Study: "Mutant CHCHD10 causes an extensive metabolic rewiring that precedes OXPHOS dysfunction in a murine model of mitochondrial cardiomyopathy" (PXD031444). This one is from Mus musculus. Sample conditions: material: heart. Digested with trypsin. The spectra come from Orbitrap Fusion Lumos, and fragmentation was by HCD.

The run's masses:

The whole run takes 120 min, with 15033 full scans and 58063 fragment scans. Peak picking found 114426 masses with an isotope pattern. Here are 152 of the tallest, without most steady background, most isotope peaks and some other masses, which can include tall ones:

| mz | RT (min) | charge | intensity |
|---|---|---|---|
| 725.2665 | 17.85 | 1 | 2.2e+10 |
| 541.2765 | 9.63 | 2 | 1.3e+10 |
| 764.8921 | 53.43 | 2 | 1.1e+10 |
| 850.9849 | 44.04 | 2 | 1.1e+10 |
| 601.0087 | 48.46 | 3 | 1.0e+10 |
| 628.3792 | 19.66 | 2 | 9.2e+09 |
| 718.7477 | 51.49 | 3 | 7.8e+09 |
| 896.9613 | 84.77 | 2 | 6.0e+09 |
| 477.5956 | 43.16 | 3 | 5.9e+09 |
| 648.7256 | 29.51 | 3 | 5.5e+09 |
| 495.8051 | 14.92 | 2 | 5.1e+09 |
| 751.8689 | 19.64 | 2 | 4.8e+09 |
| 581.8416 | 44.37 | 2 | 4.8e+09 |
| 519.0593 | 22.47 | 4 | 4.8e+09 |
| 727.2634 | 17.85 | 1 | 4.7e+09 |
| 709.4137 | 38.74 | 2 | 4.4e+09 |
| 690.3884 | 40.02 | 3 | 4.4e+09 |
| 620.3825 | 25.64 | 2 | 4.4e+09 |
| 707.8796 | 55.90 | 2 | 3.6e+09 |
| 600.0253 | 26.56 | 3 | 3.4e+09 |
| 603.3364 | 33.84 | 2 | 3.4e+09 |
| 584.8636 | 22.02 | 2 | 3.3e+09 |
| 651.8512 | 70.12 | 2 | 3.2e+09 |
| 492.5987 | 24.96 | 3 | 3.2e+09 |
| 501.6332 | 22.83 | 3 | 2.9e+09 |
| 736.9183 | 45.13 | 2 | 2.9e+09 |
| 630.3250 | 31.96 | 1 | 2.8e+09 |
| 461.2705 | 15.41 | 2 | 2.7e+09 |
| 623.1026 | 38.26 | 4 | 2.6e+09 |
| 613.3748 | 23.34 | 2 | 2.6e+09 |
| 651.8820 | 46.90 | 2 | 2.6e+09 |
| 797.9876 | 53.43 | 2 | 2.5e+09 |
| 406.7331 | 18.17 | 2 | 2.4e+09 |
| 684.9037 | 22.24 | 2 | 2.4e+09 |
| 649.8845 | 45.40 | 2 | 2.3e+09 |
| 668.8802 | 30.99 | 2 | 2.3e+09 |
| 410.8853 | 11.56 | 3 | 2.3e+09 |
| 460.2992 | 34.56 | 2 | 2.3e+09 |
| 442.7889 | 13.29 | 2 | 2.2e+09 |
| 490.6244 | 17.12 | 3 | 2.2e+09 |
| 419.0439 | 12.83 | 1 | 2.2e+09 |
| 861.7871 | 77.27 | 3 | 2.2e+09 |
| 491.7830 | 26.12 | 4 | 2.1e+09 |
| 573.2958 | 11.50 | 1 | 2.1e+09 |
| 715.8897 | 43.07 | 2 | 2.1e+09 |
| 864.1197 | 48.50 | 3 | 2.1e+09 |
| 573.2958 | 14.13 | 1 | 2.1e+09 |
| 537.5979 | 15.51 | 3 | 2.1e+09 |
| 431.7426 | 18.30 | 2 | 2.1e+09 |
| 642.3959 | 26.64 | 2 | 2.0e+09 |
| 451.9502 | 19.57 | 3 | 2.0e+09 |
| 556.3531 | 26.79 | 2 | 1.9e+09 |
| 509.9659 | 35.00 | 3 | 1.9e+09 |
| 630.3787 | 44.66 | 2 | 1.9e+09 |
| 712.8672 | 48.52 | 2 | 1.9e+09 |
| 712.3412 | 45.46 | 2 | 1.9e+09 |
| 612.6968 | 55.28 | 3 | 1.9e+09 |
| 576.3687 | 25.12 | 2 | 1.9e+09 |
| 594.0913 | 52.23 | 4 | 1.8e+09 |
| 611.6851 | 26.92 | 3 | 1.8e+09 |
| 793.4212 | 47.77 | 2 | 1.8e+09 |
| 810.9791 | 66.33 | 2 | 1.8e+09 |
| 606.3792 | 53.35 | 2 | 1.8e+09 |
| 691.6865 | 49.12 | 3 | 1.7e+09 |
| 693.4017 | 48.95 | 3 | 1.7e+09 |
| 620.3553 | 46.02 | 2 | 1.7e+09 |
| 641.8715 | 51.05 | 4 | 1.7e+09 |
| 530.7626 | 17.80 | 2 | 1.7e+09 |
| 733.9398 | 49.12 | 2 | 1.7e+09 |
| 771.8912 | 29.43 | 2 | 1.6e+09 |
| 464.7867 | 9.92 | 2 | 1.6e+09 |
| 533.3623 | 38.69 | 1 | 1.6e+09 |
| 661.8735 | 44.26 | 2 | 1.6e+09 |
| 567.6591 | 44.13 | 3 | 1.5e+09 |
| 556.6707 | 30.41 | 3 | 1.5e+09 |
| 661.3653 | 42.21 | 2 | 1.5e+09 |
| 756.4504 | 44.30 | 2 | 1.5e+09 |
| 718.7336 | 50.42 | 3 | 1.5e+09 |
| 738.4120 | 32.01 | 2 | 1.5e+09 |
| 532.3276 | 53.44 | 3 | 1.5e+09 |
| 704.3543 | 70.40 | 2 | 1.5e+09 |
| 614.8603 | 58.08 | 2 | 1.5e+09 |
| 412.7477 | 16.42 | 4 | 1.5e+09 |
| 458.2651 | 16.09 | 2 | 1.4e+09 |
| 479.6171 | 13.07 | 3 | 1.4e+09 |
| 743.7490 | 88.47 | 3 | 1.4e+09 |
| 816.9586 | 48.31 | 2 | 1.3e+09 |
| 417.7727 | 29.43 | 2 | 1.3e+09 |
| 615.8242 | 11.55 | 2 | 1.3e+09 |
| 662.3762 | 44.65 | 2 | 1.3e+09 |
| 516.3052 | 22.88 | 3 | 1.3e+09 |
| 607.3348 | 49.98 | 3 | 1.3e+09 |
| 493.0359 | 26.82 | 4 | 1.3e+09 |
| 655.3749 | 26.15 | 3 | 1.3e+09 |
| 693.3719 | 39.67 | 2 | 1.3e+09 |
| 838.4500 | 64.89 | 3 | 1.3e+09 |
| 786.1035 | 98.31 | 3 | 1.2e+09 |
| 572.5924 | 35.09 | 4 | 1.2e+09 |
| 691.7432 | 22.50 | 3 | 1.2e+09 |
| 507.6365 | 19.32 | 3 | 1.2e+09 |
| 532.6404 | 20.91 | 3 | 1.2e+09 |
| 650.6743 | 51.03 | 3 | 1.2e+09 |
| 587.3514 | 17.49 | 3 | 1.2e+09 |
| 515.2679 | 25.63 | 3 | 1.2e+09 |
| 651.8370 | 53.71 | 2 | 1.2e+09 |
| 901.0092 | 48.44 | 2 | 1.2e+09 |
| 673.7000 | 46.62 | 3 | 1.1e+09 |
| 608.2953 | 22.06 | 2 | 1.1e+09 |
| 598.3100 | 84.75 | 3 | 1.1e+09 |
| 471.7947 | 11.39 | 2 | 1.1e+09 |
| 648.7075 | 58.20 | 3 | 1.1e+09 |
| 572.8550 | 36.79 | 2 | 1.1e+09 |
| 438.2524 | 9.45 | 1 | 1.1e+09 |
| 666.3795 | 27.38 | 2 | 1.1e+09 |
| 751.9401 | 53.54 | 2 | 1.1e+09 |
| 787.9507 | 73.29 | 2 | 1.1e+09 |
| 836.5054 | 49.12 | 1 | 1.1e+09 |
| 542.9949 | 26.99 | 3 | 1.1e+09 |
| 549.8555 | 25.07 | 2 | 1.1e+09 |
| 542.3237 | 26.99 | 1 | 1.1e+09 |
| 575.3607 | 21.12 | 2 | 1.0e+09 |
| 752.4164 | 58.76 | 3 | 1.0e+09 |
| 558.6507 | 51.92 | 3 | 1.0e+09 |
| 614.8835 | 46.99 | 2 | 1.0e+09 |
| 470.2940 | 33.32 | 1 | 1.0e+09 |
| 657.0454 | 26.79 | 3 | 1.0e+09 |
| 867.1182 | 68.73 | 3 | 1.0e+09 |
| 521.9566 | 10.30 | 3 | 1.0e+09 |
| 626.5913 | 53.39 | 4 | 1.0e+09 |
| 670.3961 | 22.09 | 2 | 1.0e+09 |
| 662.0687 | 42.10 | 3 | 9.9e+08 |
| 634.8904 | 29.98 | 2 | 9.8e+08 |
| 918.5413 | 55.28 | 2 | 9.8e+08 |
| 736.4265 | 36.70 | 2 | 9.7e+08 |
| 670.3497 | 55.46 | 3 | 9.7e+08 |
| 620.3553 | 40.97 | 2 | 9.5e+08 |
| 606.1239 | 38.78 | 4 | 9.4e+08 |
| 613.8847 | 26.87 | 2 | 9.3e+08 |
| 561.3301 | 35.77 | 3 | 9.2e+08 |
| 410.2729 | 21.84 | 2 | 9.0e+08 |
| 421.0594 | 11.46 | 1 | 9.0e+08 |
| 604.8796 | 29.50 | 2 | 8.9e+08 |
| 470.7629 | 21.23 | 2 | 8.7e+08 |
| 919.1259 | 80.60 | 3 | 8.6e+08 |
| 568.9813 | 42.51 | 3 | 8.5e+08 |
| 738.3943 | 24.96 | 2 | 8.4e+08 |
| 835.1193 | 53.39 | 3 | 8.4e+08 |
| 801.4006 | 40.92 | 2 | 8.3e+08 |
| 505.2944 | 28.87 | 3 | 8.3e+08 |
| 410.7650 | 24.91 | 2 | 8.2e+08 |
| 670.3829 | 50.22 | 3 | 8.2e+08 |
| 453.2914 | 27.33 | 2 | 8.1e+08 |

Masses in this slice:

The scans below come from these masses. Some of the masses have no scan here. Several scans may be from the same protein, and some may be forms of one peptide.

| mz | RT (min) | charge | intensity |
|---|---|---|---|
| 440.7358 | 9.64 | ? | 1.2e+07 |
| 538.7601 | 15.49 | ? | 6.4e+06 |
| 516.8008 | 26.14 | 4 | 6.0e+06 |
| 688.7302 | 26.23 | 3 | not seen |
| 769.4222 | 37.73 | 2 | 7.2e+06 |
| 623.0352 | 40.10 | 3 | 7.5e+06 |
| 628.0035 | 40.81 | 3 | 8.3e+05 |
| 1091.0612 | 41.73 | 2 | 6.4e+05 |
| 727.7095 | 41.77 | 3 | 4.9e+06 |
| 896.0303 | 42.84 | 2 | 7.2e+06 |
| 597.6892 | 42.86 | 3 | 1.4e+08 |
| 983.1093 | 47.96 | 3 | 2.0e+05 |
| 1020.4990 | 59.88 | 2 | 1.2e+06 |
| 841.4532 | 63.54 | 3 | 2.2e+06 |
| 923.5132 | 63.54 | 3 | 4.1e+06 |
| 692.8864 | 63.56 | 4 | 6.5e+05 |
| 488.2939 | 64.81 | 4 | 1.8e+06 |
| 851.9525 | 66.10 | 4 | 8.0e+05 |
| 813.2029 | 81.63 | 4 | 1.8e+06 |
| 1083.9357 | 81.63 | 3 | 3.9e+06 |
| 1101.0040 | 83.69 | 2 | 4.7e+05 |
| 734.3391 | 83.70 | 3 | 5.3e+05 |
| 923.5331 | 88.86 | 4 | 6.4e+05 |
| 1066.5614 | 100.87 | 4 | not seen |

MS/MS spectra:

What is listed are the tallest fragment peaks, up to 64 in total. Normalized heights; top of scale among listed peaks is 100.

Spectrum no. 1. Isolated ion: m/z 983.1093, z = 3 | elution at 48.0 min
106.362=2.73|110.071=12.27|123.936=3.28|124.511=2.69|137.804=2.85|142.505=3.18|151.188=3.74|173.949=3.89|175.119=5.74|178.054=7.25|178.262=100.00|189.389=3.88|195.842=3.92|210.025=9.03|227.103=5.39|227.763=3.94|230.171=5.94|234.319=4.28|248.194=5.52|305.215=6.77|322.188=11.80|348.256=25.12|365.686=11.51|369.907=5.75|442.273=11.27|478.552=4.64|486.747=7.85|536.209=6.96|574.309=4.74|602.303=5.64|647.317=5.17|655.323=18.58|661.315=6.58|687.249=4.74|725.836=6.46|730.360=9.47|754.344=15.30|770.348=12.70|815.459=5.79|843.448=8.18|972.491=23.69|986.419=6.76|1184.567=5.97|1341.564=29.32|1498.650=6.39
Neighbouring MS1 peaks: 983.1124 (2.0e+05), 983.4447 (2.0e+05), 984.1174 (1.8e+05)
Top hit: [+304.2071]-HC[+57.0215]QLEPDHEGVPEETDDFGEFR [confident]
Assigned peaks:
y1: 175.119
y2: 322.188
y5: 655.323
y6: 770.348
y8: 986.419
y11: 1341.564
b1: 442.273
b2: 602.303
b3: 730.360
b3^2: 365.686
b4: 843.448
b5: 972.491
b5^2: 486.747
b7: 1184.567
b8^2: 661.315
b9^2: 725.836
b10^2: 754.344
a2: 574.309
int EP: 227.103
int PDHEG: 536.209
int PEETDD: 687.249
imm H: 110.071
intact tag: 305.215

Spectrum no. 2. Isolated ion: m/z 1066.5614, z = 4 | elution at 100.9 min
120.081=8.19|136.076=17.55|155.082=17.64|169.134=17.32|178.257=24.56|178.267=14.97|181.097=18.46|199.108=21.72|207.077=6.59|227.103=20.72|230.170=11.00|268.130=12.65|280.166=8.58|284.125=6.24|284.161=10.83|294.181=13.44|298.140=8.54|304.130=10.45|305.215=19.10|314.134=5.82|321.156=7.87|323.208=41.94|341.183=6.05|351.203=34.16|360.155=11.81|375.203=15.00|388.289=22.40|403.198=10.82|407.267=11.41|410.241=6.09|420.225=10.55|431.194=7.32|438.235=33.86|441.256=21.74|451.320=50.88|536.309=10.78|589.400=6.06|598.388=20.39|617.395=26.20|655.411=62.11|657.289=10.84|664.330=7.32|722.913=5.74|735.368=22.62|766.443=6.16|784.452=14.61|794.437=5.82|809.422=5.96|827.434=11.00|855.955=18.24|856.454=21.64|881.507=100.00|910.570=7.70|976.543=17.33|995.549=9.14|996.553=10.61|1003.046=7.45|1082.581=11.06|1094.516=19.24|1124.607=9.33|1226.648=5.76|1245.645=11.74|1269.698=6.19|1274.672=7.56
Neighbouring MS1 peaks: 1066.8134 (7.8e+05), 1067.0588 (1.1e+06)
Top hit: [+42.0106]-AAPGPVSPEAPFDPSK[+304.2071]PPVIEGFSPTVYSNPEGFK[+304.2071] [possible]
Assigned peaks:
y1: 451.320
y2: 598.388
y3: 655.411
y4: 784.452
y5: 881.507
y5^2: 441.256
y6: 995.549
y7: 1082.581
y8: 1245.645
y4-H2O: 766.443
b4-H2O: 321.156
int PEG: 284.125
int PVS: 284.161
int PPV: 294.181
int PEA: 298.140
int SPE: 314.134
int GPVS: 341.183
int PGPV: 351.203
int PFD: 360.155
int PPVI: 407.267
int APFD: 431.194
int PGPVS: 438.235
int PPVIE: 536.309
int PSK[+304.2071]: 617.395
int PEAPFD: 657.289
int PSK[+304.2071]PPV: 910.570
int PFDPSK[+304.2071]: 976.543
imm F: 120.081
imm Y: 136.076
intact tag: 305.215
y6+i: 996.553

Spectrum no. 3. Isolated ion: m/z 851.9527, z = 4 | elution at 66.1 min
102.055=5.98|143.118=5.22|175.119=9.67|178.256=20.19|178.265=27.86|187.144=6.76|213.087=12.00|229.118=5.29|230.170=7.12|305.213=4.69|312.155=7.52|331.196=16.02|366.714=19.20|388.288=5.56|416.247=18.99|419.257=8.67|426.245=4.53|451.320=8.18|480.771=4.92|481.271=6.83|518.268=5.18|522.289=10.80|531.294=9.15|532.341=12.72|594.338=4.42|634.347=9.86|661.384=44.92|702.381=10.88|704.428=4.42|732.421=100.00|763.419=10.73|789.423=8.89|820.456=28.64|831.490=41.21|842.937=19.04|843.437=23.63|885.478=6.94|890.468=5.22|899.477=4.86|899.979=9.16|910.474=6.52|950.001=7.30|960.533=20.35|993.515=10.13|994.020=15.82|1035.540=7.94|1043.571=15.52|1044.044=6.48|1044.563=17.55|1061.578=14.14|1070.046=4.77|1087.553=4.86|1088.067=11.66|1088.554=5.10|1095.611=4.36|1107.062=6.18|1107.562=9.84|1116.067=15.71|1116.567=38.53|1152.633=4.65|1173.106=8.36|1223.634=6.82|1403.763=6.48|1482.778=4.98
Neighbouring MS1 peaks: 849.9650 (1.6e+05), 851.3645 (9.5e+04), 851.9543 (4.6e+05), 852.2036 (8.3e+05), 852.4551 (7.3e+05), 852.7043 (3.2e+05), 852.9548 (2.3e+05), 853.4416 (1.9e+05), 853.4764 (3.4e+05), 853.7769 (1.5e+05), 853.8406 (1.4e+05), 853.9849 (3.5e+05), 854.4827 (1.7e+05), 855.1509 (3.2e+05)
Top hit: [+304.2071]-NLEAVETLGSTSTIC[+57.0215]SDK[+304.2071]TGTLTQNR [confident]
Assigned peaks:
y1: 175.119
y4: 518.268
y7: 789.423
y8: 890.468
y12^2: 842.937
y13^2: 899.477
y14^2: 950.001
y15^2: 993.515
y16^2: 1044.044
y17^2: 1087.553
y18^2: 1116.067
b1: 419.257
b2: 532.341
b3: 661.384
b4: 732.421
b5: 831.490
b6: 960.533
b7: 1061.578
y18-H2O^2: 1107.062
y18-NH3^2: 1107.562
b7-H2O: 1043.571
a4: 704.428
int VE: 229.118
imm E: 102.055
intact tag: 305.213
y12^2+i: 843.437
y13^2+i: 899.979
y15^2+i: 994.020
y18^2+i: 1116.567

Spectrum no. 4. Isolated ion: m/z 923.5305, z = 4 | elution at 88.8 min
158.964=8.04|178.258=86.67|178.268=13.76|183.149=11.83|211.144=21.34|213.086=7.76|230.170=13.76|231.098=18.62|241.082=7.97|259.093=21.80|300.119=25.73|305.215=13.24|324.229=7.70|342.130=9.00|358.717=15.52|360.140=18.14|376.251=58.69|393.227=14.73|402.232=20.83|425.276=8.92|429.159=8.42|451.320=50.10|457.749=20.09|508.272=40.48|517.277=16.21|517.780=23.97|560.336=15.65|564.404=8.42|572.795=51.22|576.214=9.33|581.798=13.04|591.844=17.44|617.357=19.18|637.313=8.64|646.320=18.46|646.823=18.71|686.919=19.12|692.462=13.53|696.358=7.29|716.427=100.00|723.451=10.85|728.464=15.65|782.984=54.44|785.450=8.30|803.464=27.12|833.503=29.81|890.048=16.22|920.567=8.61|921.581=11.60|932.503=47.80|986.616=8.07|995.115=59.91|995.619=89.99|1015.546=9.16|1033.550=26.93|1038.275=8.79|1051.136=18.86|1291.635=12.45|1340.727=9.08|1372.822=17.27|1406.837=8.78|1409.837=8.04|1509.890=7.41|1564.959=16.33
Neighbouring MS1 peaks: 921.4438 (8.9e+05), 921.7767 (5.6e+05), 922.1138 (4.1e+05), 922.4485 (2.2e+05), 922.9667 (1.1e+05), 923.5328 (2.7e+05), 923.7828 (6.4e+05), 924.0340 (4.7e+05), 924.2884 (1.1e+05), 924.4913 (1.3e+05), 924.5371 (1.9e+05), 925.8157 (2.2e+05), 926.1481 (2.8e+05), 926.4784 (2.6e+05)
Top hit: [+304.2071]-APSGVSETEEVALQPLLTPK[+304.2071]DEVQLK[+304.2071] [confident]
Assigned peaks:
y1: 451.320
y2: 564.404
y3: 692.462
y5: 920.567
y8: 1564.959
y8^2: 782.984
y9^2: 833.503
y10^2: 890.048
y12^2: 995.115
b1: 376.251
b3: 560.336
b4: 617.357
b5: 716.427
b6: 803.464
b7: 932.503
b8: 1033.550
b10: 1291.635
b6-H2O: 785.450
b8-H2O: 1015.546
int PL-CO: 183.149
int PL: 211.144
int ET-H2O: 213.086
int ET: 231.098
int EE-H2O: 241.082
int EE: 259.093
int PLL: 324.229
int ETE-H2O: 342.130
int ETE: 360.140
int PLLT: 425.276
intact tag: 305.215
y12^2+i: 995.619

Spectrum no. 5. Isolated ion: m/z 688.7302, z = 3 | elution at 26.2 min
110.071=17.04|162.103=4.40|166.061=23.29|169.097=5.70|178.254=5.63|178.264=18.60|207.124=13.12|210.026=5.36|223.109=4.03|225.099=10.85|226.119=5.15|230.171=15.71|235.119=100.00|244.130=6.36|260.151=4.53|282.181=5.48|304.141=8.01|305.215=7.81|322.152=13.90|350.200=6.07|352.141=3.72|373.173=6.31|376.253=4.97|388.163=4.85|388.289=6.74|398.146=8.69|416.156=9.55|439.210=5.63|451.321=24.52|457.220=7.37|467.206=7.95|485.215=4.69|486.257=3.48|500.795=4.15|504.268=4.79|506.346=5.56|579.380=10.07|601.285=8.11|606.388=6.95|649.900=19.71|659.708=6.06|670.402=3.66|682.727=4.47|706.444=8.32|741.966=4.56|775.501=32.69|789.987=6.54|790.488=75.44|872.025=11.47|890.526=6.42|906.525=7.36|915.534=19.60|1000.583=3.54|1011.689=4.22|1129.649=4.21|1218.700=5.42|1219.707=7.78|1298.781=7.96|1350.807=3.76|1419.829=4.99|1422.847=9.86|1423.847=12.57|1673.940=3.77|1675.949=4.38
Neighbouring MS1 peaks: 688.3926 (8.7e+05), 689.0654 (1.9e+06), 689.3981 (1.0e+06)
Top hit: PHSYPALSAEQK[+304.2071]K[+304.2071] [confident]
Assigned peaks:
y1: 451.321
y3: 1011.689
y3^2: 506.346
y5^2: 606.388
y6: 1298.781
y6^2: 649.900
y7^2: 706.444
y8^2: 741.966
y9^2: 790.488
y10^2: 872.025
y11^2: 915.534
b2: 235.119
b3: 322.152
b4: 485.215
y11-H2O^2: 906.525
b3-H2O: 304.141
b4-H2O: 467.206
a2: 207.124
a4: 457.220
parent-H2O^3: 682.727
int PA: 169.097
int HS: 225.099
int PAL: 282.181
int HSY: 388.163
imm H: 110.071
intact tag: 305.215

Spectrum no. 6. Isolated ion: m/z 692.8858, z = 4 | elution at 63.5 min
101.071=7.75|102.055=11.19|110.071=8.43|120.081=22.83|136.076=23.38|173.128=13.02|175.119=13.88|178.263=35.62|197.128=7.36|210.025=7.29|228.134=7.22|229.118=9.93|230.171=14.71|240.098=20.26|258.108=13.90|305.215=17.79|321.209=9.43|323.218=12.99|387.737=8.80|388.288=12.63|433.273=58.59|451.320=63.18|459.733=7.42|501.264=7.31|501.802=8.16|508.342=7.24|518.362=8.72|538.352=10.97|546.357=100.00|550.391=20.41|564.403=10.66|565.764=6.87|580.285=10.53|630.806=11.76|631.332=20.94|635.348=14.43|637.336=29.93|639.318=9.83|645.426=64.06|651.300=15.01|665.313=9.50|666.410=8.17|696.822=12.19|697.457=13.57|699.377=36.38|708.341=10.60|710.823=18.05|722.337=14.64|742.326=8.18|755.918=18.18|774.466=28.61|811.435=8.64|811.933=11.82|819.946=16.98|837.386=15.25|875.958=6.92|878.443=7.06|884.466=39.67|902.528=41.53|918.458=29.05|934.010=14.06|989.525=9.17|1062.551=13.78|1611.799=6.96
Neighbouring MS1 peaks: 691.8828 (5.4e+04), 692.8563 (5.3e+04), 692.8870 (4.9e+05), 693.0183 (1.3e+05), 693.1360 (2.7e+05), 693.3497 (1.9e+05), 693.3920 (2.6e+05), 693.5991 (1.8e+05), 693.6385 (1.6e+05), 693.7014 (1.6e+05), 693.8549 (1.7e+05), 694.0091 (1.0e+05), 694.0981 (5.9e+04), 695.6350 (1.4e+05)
Top hit: [+304.2071]-QLVEQVEQIQK[+304.2071]EQNYQR [confident]
Assigned peaks:
y1: 175.119
y4: 580.285
y5: 708.341
y6: 837.386
y7^2: 635.348
y8^2: 699.377
y9^2: 755.918
y10^2: 819.946
y11^2: 884.466
y12^2: 934.010
y14^2: 1062.551
b1: 433.273
b2: 546.357
b3: 645.426
b4: 774.466
b5: 902.528
y10-NH3^2: 811.435
y11-NH3^2: 875.958
y13-NH3^2: 989.525
a2: 518.362
int QV: 228.134
int VE: 229.118
int EQ-H2O: 240.098
int EQ: 258.108
imm Q: 101.071
imm E: 102.055
imm Y: 136.076
intact tag: 305.215
y10-NH3^2+i: 811.933

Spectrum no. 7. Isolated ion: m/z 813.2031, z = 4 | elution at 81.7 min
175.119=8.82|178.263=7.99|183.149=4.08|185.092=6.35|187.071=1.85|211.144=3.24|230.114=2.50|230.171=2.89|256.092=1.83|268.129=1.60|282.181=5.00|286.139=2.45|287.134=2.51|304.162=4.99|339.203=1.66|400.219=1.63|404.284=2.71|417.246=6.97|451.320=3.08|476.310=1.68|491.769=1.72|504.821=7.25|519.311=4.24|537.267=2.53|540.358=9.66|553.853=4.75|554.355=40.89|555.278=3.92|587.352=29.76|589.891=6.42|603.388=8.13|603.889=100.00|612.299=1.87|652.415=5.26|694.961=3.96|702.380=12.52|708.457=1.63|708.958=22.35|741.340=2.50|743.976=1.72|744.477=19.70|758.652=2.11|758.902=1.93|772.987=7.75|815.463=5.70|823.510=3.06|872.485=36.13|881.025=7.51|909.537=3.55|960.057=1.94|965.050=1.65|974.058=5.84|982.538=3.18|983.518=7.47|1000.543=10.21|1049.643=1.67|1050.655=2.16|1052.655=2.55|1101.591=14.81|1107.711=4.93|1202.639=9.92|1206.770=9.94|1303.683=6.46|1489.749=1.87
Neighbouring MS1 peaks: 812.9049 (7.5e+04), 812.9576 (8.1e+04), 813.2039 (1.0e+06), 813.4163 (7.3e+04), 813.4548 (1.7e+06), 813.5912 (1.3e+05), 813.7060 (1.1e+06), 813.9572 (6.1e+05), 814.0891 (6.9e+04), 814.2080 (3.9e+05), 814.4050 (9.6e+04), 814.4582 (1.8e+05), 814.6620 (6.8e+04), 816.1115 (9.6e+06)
Top hit: [+304.2071]-VDK[+304.2071]GVVPLAGTDGETTTQGLDGLLER [confident]
Assigned peaks:
y1: 175.119
y2: 304.162
y3: 417.246
y5: 587.352
y6: 702.380
y7: 815.463
y8: 872.485
y9: 1000.543
y10: 1101.591
y11: 1202.639
y12: 1303.683
y14: 1489.749
b1: 404.284
b2: 519.311
b3^2: 476.310
b4^2: 504.821
b5: 1107.711
b5^2: 554.355
b6: 1206.770
b6^2: 603.889
b7^2: 652.415
b8^2: 708.958
b9^2: 744.477
b10^2: 772.987
b11^2: 823.510
b12^2: 881.025
b13^2: 909.537
b14^2: 974.058
y2-NH3: 287.134
y3-NH3: 400.219
y9-H2O: 982.538
y9-NH3: 983.518
y9-H2O^2: 491.769
b14-H2O^2: 965.050
int PL-CO: 183.149
int GE: 187.071
int PL: 211.144
int TQ: 230.114
int PLA: 282.181
int GLD: 286.139
int PLAG: 339.203
int PLAGTD: 555.278

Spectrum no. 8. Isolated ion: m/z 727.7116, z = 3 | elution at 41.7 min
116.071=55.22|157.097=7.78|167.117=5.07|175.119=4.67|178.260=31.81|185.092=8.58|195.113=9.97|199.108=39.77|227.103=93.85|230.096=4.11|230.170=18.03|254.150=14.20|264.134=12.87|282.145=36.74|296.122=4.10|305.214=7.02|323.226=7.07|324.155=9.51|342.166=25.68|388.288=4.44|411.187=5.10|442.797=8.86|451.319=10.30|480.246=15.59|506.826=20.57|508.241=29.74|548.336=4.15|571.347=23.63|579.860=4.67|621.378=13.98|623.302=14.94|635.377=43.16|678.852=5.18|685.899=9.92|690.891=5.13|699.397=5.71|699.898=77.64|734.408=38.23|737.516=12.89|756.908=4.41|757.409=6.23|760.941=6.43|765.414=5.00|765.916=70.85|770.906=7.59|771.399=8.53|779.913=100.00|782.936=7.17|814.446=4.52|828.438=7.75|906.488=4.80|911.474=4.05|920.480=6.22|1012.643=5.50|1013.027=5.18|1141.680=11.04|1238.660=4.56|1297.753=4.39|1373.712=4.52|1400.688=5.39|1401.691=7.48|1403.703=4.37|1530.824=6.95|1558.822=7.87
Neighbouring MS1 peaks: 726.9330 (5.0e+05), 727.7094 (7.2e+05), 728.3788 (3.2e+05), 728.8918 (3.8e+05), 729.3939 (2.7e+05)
Top hit: [+304.2071]-K[+304.2071]FQEQEC[+57.0215]PPSPEP [confident]
Assigned peaks:
y1: 116.071
y3: 342.166
y6: 623.302
b1: 737.516
b2^2: 442.797
b3: 1012.643
b3^2: 506.826
b4: 1141.680
b4^2: 571.347
b5^2: 635.377
b6^2: 699.898
b7: 1558.822
b7^2: 779.913
b8^2: 828.438
b10^2: 920.480
y2-H2O: 227.103
y3-H2O: 324.155
y4-H2O: 411.187
y5-H2O: 508.241
b6-H2O^2: 690.891
b7-H2O^2: 770.906
b7-NH3^2: 771.399
b10-H2O^2: 911.474
a7: 1530.824
int PS-CO: 157.097
int PP-CO: 167.117
int PS: 185.092
int PP: 195.113
int PPS-H2O: 264.134
int PPS: 282.145
intact tag: 305.214

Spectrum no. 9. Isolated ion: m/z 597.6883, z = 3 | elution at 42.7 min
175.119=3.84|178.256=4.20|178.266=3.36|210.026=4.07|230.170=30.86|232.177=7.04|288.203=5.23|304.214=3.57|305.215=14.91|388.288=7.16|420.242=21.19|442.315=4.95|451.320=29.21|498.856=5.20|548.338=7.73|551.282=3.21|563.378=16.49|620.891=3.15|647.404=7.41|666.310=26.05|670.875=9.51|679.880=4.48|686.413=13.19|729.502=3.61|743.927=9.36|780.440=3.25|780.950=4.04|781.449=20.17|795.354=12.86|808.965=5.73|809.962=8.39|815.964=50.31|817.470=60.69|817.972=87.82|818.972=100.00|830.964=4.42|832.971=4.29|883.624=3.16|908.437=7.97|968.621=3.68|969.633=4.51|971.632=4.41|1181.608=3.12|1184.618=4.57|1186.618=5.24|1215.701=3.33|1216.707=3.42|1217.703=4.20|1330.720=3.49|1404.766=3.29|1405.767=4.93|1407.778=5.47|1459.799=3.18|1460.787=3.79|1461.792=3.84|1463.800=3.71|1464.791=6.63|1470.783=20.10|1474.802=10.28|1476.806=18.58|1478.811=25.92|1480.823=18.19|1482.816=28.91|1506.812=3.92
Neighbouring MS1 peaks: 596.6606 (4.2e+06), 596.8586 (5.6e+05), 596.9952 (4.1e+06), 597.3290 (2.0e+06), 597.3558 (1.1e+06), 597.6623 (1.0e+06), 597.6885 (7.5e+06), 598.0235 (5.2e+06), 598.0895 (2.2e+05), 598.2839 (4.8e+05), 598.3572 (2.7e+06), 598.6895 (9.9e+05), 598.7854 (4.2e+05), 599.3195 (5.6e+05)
Top hit: [+304.2071]-DMDELK[+304.2071]K[+304.2071] [confident]
Assigned peaks:
y1: 451.320
y2: 883.624
y2^2: 442.315
y3^2: 498.856
y4^2: 563.378
y5^2: 620.891
y6^2: 686.413
b1: 420.242
b2: 551.282
b3: 666.310
b4: 795.354
b5: 908.437
b6^2: 670.875
intact tag: 305.215

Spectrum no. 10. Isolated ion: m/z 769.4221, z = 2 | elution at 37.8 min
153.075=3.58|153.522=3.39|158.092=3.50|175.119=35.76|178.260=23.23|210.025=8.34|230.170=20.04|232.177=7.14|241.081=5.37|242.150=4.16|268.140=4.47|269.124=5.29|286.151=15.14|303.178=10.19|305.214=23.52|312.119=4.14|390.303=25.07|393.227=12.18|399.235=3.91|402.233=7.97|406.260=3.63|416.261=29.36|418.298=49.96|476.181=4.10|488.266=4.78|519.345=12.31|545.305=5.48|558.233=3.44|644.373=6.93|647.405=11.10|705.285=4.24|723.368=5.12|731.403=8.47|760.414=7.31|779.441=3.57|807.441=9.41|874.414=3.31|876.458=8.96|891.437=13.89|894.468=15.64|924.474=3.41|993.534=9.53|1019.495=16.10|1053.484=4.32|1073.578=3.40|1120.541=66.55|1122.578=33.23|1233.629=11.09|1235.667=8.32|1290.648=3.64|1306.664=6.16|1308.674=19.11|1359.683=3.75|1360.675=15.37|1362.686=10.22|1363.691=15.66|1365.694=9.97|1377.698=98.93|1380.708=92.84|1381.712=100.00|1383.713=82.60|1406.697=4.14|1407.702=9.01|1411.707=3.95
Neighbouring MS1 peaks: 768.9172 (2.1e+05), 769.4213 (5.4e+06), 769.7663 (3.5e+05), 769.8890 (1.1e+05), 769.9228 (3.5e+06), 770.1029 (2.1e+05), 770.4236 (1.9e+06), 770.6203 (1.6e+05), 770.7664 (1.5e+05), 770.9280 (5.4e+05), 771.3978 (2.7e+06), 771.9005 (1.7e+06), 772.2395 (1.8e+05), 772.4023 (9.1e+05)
Top hit: [+304.2071]-ITQC[+57.0215]SVEIQR [confident]
Assigned peaks:
y1: 175.119
y2: 303.178
y3: 416.261
y4: 545.305
y5: 644.373
y6: 731.403
y7: 891.437
y8: 1019.495
y9: 1120.541
b1: 418.298
b2: 519.345
b3: 647.405
b4: 807.441
b5: 894.468
b6: 993.534
b7: 1122.578
b8: 1235.667
y1-NH3: 158.092
y2-NH3: 286.151
y3-NH3: 399.235
y7-NH3: 874.414
b5-H2O: 876.458
a1: 390.303
a4: 779.441
parent-H2O^2: 760.414
int C[+57.0215]SVE: 476.181
intact tag: 305.214

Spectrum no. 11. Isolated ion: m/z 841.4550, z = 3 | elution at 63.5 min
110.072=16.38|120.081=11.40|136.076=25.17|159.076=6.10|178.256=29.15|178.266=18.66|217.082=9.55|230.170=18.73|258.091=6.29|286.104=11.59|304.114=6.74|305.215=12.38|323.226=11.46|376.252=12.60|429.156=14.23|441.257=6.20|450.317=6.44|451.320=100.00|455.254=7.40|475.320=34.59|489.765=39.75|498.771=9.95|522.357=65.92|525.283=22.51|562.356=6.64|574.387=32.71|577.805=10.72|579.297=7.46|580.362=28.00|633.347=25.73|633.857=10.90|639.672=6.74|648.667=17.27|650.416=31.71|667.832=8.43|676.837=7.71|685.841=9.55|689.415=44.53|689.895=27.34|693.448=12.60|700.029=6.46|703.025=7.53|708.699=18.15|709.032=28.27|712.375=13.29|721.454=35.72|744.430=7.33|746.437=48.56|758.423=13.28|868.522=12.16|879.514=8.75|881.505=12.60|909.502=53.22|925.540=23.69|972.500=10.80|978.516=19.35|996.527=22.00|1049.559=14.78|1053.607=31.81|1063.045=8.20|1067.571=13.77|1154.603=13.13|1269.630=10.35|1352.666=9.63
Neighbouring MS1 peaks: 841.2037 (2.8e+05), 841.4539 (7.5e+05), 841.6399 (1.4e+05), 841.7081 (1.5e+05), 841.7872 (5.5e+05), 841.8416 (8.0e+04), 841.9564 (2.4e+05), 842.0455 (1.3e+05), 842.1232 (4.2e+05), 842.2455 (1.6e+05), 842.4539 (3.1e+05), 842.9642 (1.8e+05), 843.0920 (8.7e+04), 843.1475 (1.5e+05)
Top hit: [+304.2071]-AVVN[+0.9840]GYSASDTVGAGFAQAK[+304.2071] [confident]
Assigned peaks:
y1: 451.320
y2: 522.357
y3: 650.416
y4: 721.454
y5: 868.522
y6: 925.540
y8: 1053.607
b1: 376.252
b2: 475.320
b3: 574.387
b4: 689.415
b5: 746.437
b6: 909.502
b7: 996.527
b8: 1067.571
b9: 1154.603
b10: 1269.630
b7-H2O: 978.516
b8-H2O: 1049.559
b11-H2O: 1352.666
a6: 881.505
int SA: 159.076
int DT: 217.082
int SDT-H2O: 286.104
int SDT: 304.114
imm F: 120.081
imm Y: 136.076
intact tag: 305.215

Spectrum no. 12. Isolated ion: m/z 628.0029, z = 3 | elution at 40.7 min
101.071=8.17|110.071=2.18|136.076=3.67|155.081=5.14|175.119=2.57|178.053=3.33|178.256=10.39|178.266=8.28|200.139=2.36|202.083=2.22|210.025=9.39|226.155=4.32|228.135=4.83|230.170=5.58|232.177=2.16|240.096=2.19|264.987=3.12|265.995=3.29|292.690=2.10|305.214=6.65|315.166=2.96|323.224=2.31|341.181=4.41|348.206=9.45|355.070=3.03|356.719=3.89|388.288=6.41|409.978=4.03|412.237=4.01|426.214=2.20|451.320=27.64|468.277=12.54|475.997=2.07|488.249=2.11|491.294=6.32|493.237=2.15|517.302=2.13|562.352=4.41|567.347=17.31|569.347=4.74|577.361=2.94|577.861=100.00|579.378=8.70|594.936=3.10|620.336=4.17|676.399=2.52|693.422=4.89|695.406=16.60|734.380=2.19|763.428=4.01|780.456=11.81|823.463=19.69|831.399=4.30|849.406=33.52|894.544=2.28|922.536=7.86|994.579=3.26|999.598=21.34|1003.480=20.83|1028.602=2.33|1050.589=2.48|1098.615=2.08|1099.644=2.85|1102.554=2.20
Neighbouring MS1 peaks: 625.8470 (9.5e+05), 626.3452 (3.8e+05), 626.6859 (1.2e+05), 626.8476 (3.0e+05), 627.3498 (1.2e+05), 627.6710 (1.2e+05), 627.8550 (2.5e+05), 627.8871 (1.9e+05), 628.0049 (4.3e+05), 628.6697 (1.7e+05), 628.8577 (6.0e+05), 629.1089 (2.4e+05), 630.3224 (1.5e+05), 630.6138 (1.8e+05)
Top hit: [+304.2071]-WEGGDPGVSNQK[+304.2071] [confident]
Assigned peaks:
y1: 451.320
y2: 579.378
y3: 693.422
y4: 780.456
y7^2: 517.302
b1: 491.294
b2: 620.336
b4: 734.380
b5: 849.406
b7: 1003.480
b8: 1102.554
y2-NH3: 562.352
y3-NH3: 676.399
y4-NH3: 763.428
b5-H2O: 831.399
int PGVS: 341.181
imm Q: 101.071
intact tag: 305.214

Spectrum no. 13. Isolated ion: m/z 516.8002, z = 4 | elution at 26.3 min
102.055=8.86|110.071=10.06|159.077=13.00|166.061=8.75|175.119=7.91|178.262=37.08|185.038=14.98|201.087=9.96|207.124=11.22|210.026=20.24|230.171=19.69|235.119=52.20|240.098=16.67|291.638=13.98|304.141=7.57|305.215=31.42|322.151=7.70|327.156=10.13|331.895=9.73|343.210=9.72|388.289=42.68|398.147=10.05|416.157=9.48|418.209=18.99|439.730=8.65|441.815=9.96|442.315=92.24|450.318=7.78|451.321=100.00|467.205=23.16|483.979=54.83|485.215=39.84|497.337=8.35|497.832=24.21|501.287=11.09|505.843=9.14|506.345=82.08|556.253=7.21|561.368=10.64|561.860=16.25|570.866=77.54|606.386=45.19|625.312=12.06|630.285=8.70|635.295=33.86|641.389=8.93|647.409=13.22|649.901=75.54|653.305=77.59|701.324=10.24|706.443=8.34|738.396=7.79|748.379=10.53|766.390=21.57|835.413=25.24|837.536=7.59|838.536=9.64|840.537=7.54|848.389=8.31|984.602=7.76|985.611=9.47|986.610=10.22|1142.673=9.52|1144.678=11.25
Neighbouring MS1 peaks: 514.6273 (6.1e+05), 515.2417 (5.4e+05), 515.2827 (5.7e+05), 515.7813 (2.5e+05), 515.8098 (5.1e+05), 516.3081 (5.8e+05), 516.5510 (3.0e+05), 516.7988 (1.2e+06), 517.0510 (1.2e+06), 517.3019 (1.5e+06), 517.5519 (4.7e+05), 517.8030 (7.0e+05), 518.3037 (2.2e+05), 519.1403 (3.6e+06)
The same neutral mass as scan 5, at another charge and at about the same time. Shared peaks include scan 5's b2, b3, b4, y1, y3^2, y5^2, y6^2 and y7^2.
Top hit: PHSYPALSAEQK[+304.2071]K[+304.2071] [confident]
Assigned peaks:
y1: 451.321
y2^2: 442.315
y3^2: 506.345
y4^2: 570.866
y5^2: 606.386
y6^2: 649.901
y7^2: 706.443
b2: 235.119
b3: 322.151
b4: 485.215
b5^2: 291.638
b6: 653.305
b6^2: 327.156
b7: 766.390
y3-NH3^2: 497.832
y4-H2O^2: 561.860
y6-NH3^2: 641.389
b3-H2O: 304.141
b4-H2O: 467.205
b6-H2O: 635.295
b7-H2O: 748.379
b8-H2O: 835.413
b8-H2O^2: 418.209
a2: 207.124
a6: 625.312
a7: 738.396
int SA: 159.077
int AE: 201.087
int QK[+304.2071]: 561.368
imm E: 102.055
imm H: 110.071
intact tag: 305.215

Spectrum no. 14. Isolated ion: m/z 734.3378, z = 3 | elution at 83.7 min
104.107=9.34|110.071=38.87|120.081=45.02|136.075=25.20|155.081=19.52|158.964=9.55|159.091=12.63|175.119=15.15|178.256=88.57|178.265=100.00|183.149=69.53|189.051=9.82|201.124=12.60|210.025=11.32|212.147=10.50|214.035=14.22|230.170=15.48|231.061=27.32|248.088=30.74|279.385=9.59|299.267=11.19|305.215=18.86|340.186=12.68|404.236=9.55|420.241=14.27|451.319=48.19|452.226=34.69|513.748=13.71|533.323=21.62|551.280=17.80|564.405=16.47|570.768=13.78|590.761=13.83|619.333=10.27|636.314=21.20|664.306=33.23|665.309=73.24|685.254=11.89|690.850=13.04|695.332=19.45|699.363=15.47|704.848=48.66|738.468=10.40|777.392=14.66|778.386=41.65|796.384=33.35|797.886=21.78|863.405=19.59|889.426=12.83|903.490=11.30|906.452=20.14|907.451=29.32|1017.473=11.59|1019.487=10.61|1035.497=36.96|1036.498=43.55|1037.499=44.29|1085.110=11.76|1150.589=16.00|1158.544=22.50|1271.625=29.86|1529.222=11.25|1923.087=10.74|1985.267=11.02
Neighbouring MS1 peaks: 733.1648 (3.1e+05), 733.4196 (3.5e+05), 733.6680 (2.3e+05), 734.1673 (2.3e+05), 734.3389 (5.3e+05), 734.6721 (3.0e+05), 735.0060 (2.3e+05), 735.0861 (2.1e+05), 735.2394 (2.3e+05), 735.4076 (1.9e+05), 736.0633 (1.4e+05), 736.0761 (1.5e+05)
Top hit: [+304.2071]-MDSGTFTNLHWMEVND [confident]
Assigned peaks:
y2: 248.088
b2: 551.280
b4: 695.332
b5: 796.384
b8: 1158.544
b9: 1271.625
b10^2: 704.848
b11^2: 797.886
b12^2: 863.405
y2-NH3: 231.061
imm H: 110.071
imm F: 120.081
imm W: 159.091
intact tag: 305.215

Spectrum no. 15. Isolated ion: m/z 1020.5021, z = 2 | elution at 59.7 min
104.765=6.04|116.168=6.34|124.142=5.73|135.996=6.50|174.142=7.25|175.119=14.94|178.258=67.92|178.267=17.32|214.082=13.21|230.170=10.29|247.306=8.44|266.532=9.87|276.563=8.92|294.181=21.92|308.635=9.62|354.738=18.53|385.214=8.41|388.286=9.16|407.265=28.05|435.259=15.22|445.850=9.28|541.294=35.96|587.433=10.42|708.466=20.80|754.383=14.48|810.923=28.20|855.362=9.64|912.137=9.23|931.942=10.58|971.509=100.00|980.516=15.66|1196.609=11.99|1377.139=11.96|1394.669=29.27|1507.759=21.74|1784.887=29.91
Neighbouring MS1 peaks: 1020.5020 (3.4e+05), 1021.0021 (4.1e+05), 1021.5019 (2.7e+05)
Top hit: no peptide assigned

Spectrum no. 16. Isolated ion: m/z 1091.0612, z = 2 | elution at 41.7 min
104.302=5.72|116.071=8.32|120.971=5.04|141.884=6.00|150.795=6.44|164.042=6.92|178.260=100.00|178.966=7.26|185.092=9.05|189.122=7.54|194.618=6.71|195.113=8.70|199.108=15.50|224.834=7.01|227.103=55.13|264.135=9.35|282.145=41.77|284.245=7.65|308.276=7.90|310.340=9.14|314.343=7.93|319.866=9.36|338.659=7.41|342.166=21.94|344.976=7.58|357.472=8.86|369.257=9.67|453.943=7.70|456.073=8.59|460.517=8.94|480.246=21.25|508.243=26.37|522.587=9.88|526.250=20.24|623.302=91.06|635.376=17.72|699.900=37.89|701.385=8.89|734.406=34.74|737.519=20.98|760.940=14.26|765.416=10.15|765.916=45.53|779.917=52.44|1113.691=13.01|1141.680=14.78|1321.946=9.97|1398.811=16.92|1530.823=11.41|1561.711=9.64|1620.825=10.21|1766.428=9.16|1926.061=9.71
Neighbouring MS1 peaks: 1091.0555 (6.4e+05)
Same neutral mass as scan 8, at another charge and at about the same time. Recurring here: that scan's b1, b4, b6^2, b7^2, y1, y3 and y6.
Top hit: [+304.2071]-K[+304.2071]FQEQEC[+57.0215]PPSPEP [confident]
Assigned peaks:
y1: 116.071
y3: 342.166
y5: 526.250
y6: 623.302
b1: 737.519
b4: 1141.680
b6: 1398.811
b6^2: 699.900
b7^2: 779.917
y2-H2O: 227.103
y5-H2O: 508.243
a4: 1113.691
int PPS-H2O: 264.135
int PPS: 282.145

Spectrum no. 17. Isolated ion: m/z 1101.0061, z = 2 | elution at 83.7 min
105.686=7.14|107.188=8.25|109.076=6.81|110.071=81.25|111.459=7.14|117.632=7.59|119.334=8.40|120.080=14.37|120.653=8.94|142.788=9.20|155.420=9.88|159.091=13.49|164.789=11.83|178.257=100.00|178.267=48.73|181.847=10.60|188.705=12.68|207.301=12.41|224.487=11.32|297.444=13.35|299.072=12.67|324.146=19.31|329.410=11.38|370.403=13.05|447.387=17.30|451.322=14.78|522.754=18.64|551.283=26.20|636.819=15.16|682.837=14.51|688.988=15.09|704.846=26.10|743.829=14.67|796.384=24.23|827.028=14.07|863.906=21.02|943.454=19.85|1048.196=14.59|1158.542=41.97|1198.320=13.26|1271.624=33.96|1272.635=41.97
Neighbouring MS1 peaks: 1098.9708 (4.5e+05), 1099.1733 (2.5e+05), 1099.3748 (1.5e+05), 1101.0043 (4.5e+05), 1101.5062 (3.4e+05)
The same neutral mass as scan 14, in a different charge state and at about the same time. Recurring here: scan 14's b2, b5, b8, b9 and b10^2.
Top hit: [+304.2071]-MDSGTFTNLHWMEVND [probable]
Assigned peaks:
b2: 551.283
b5: 796.384
b6: 943.454
b8: 1158.542
b9: 1271.624
b10^2: 704.846
imm H: 110.071
imm F: 120.080
imm W: 159.091
b9+i: 1272.635

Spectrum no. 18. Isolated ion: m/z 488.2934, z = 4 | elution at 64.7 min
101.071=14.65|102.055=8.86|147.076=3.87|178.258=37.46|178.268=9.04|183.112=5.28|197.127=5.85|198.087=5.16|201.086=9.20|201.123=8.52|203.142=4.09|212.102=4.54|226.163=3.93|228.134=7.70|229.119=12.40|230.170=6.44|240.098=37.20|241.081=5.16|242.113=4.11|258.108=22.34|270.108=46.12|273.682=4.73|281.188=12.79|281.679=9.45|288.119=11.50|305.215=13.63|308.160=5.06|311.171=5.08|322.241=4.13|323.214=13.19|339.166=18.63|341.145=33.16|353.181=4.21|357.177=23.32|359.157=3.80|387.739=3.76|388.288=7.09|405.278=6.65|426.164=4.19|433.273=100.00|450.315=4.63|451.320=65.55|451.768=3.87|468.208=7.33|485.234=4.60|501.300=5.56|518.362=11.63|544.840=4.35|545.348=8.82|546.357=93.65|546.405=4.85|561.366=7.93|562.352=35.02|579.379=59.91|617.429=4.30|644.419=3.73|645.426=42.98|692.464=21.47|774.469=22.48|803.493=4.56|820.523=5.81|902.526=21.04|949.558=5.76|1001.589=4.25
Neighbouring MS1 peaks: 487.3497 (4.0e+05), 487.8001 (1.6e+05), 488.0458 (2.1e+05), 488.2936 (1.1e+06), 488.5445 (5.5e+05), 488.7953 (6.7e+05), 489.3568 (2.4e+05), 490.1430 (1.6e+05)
Relative to scan 6, the neutral mass is about 818.37 Da lighter. The peaks in common include that scan's b1, b2, b3, b4 and b5. Shifted by that mass, divided by the ion's charge: scan 6's y7^2 to 226.163 (y1^2 here).
Top hit: [+304.2071]-QLVEQVEQIQK[+304.2071] [confident]
Assigned peaks:
y1: 451.320
y1^2: 226.163
y2: 579.379
y3: 692.464
y4: 820.523
y5: 949.558
b1: 433.273
b2: 546.357
b3: 645.426
b4: 774.469
b5: 902.526
b6: 1001.589
y2-H2O: 561.366
y2-NH3: 562.352
y2-NH3^2: 281.679
y4-NH3: 803.493
a1: 405.278
a2: 518.362
a3: 617.429
int VE-CO: 201.123
int QV: 228.134
int VE: 229.119
int EQ-H2O: 240.098
int EQ: 258.108
int VEQ-H2O: 339.166
int VEQ: 357.177
int QVEQ: 485.234
imm Q: 101.071
imm E: 102.055
intact tag: 305.215

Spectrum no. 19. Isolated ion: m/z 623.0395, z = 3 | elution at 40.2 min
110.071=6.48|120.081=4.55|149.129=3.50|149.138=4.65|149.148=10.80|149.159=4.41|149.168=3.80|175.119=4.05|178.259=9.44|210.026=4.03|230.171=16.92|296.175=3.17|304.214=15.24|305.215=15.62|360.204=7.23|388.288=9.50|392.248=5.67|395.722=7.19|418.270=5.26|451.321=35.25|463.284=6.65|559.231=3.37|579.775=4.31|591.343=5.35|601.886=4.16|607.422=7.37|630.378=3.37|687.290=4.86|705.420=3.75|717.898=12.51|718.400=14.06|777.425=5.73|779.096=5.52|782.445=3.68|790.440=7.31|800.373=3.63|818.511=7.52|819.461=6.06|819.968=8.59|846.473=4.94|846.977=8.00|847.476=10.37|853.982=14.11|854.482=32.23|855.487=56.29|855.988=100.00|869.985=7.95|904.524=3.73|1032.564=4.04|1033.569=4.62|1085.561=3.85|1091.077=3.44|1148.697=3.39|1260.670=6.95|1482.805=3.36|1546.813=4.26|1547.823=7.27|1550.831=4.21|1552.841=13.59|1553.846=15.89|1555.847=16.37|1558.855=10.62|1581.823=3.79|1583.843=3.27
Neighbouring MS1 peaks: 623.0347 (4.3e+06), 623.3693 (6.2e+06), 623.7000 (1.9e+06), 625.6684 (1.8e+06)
Top hit: [+304.2071]-SAQQALELDRK[+304.2071] [probable]
Assigned peaks:
y1: 451.321
y2: 607.422
y2^2: 304.214
y4^2: 418.270
y7: 1148.697
b1: 392.248
b2: 463.284
b3: 591.343
b5: 790.440
b7: 1032.564
b9: 1260.670
y3-NH3: 705.420
y4-NH3: 818.511
intact tag: 305.215
b7+i: 1033.569

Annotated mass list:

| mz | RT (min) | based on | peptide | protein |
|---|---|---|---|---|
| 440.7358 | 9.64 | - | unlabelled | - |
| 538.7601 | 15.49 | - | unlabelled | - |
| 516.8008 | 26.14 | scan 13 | PHSYPALSAEQK[+304.2071]K[+304.2071] | Aldoc |
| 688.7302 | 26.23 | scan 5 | PHSYPALSAEQK[+304.2071]K[+304.2071] | Aldoc |
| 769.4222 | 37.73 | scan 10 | [+304.2071]-ITQC[+57.0215]SVEIQR | Stx7 |
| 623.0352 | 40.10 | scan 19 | [+304.2071]-SAQQALELDRK[+304.2071] | Sart3 |
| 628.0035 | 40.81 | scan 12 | [+304.2071]-WEGGDPGVSNQK[+304.2071] | Hspa12a |
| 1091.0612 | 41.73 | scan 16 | [+304.2071]-K[+304.2071]FQEQEC[+57.0215]PPSPEP | Rras2 |
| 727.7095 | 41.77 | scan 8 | [+304.2071]-K[+304.2071]FQEQEC[+57.0215]PPSPEP | Rras2 |
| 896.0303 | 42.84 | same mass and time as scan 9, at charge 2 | [+304.2071]-DMDELK[+304.2071]K[+304.2071] | Atp1a1 |
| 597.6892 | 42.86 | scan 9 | [+304.2071]-DMDELK[+304.2071]K[+304.2071] | Atp1a1 |
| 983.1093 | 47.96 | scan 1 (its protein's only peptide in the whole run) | [+304.2071]-HC[+57.0215]QLEPDHEGVPEETDDFGEFR | Tnpo3 (rests on one peptide) |
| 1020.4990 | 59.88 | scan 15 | unlabelled | - |
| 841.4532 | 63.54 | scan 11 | [+304.2071]-AVVN[+0.9840]GYSASDTVGAGFAQAK[+304.2071] | Hspa12a |
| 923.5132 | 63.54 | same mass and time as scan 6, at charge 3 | [+304.2071]-QLVEQVEQIQK[+304.2071]EQNYQR | Tmed9 |
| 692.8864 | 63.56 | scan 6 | [+304.2071]-QLVEQVEQIQK[+304.2071]EQNYQR | Tmed9 |
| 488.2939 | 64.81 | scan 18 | [+304.2071]-QLVEQVEQIQK[+304.2071] | Tmed9 |
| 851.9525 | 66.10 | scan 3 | [+304.2071]-NLEAVETLGSTSTIC[+57.0215]SDK[+304.2071]TGTLTQNR | Atp1a1 (or a close relative) |
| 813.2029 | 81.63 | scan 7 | [+304.2071]-VDK[+304.2071]GVVPLAGTDGETTTQGLDGLLER | Aldoc |
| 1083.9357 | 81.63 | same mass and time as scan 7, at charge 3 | [+304.2071]-VDK[+304.2071]GVVPLAGTDGETTTQGLDGLLER | Aldoc |
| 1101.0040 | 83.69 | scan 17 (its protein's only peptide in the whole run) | [+304.2071]-MDSGTFTNLHWMEVND | Pdf (rests on one peptide) |
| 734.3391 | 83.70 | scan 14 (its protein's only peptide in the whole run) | [+304.2071]-MDSGTFTNLHWMEVND | Pdf (rests on one peptide) |
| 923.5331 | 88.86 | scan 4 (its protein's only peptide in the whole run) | [+304.2071]-APSGVSETEEVALQPLLTPK[+304.2071]DEVQLK[+304.2071] | Zdhhc5 (rests on one peptide) |
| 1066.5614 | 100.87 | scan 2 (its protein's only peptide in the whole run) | [+42.0106]-AAPGPVSPEAPFDPSK[+304.2071]PPVIEGFSPTVYSNPEGFK[+304.2071] (uncertain) | Higd2a, if the peptide is right (rests on one peptide) |

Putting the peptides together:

- Scans 3 and 9: 2 peptides of Sodium/potassium-transporting ATPase subunit alpha-1 (Atp1a1, Q8VDN2). These scans cover residues 31-37 and 360-385 of its 1023 residues. 1 of the peptides could also come from a close relative.
- Scans 5, 7 and 13: 2 peptides of Fructose-bisphosphate aldolase C (Aldoc, P05063). These scans cover residues 2-14 and 109-134 of its 363 residues.
- Scans 6 and 18: 2 peptides of Transmembrane emp24 domain-containing protein 9 (Tmed9, Q99KF1). These scans cover residues 170-186 of its 235 residues.
- Scans 11 and 12: 2 peptides of Heat shock 70 kDa protein 12A (Hspa12a, Q8K0U4). These scans cover residues 87-98 and 261-280 of its 675 residues.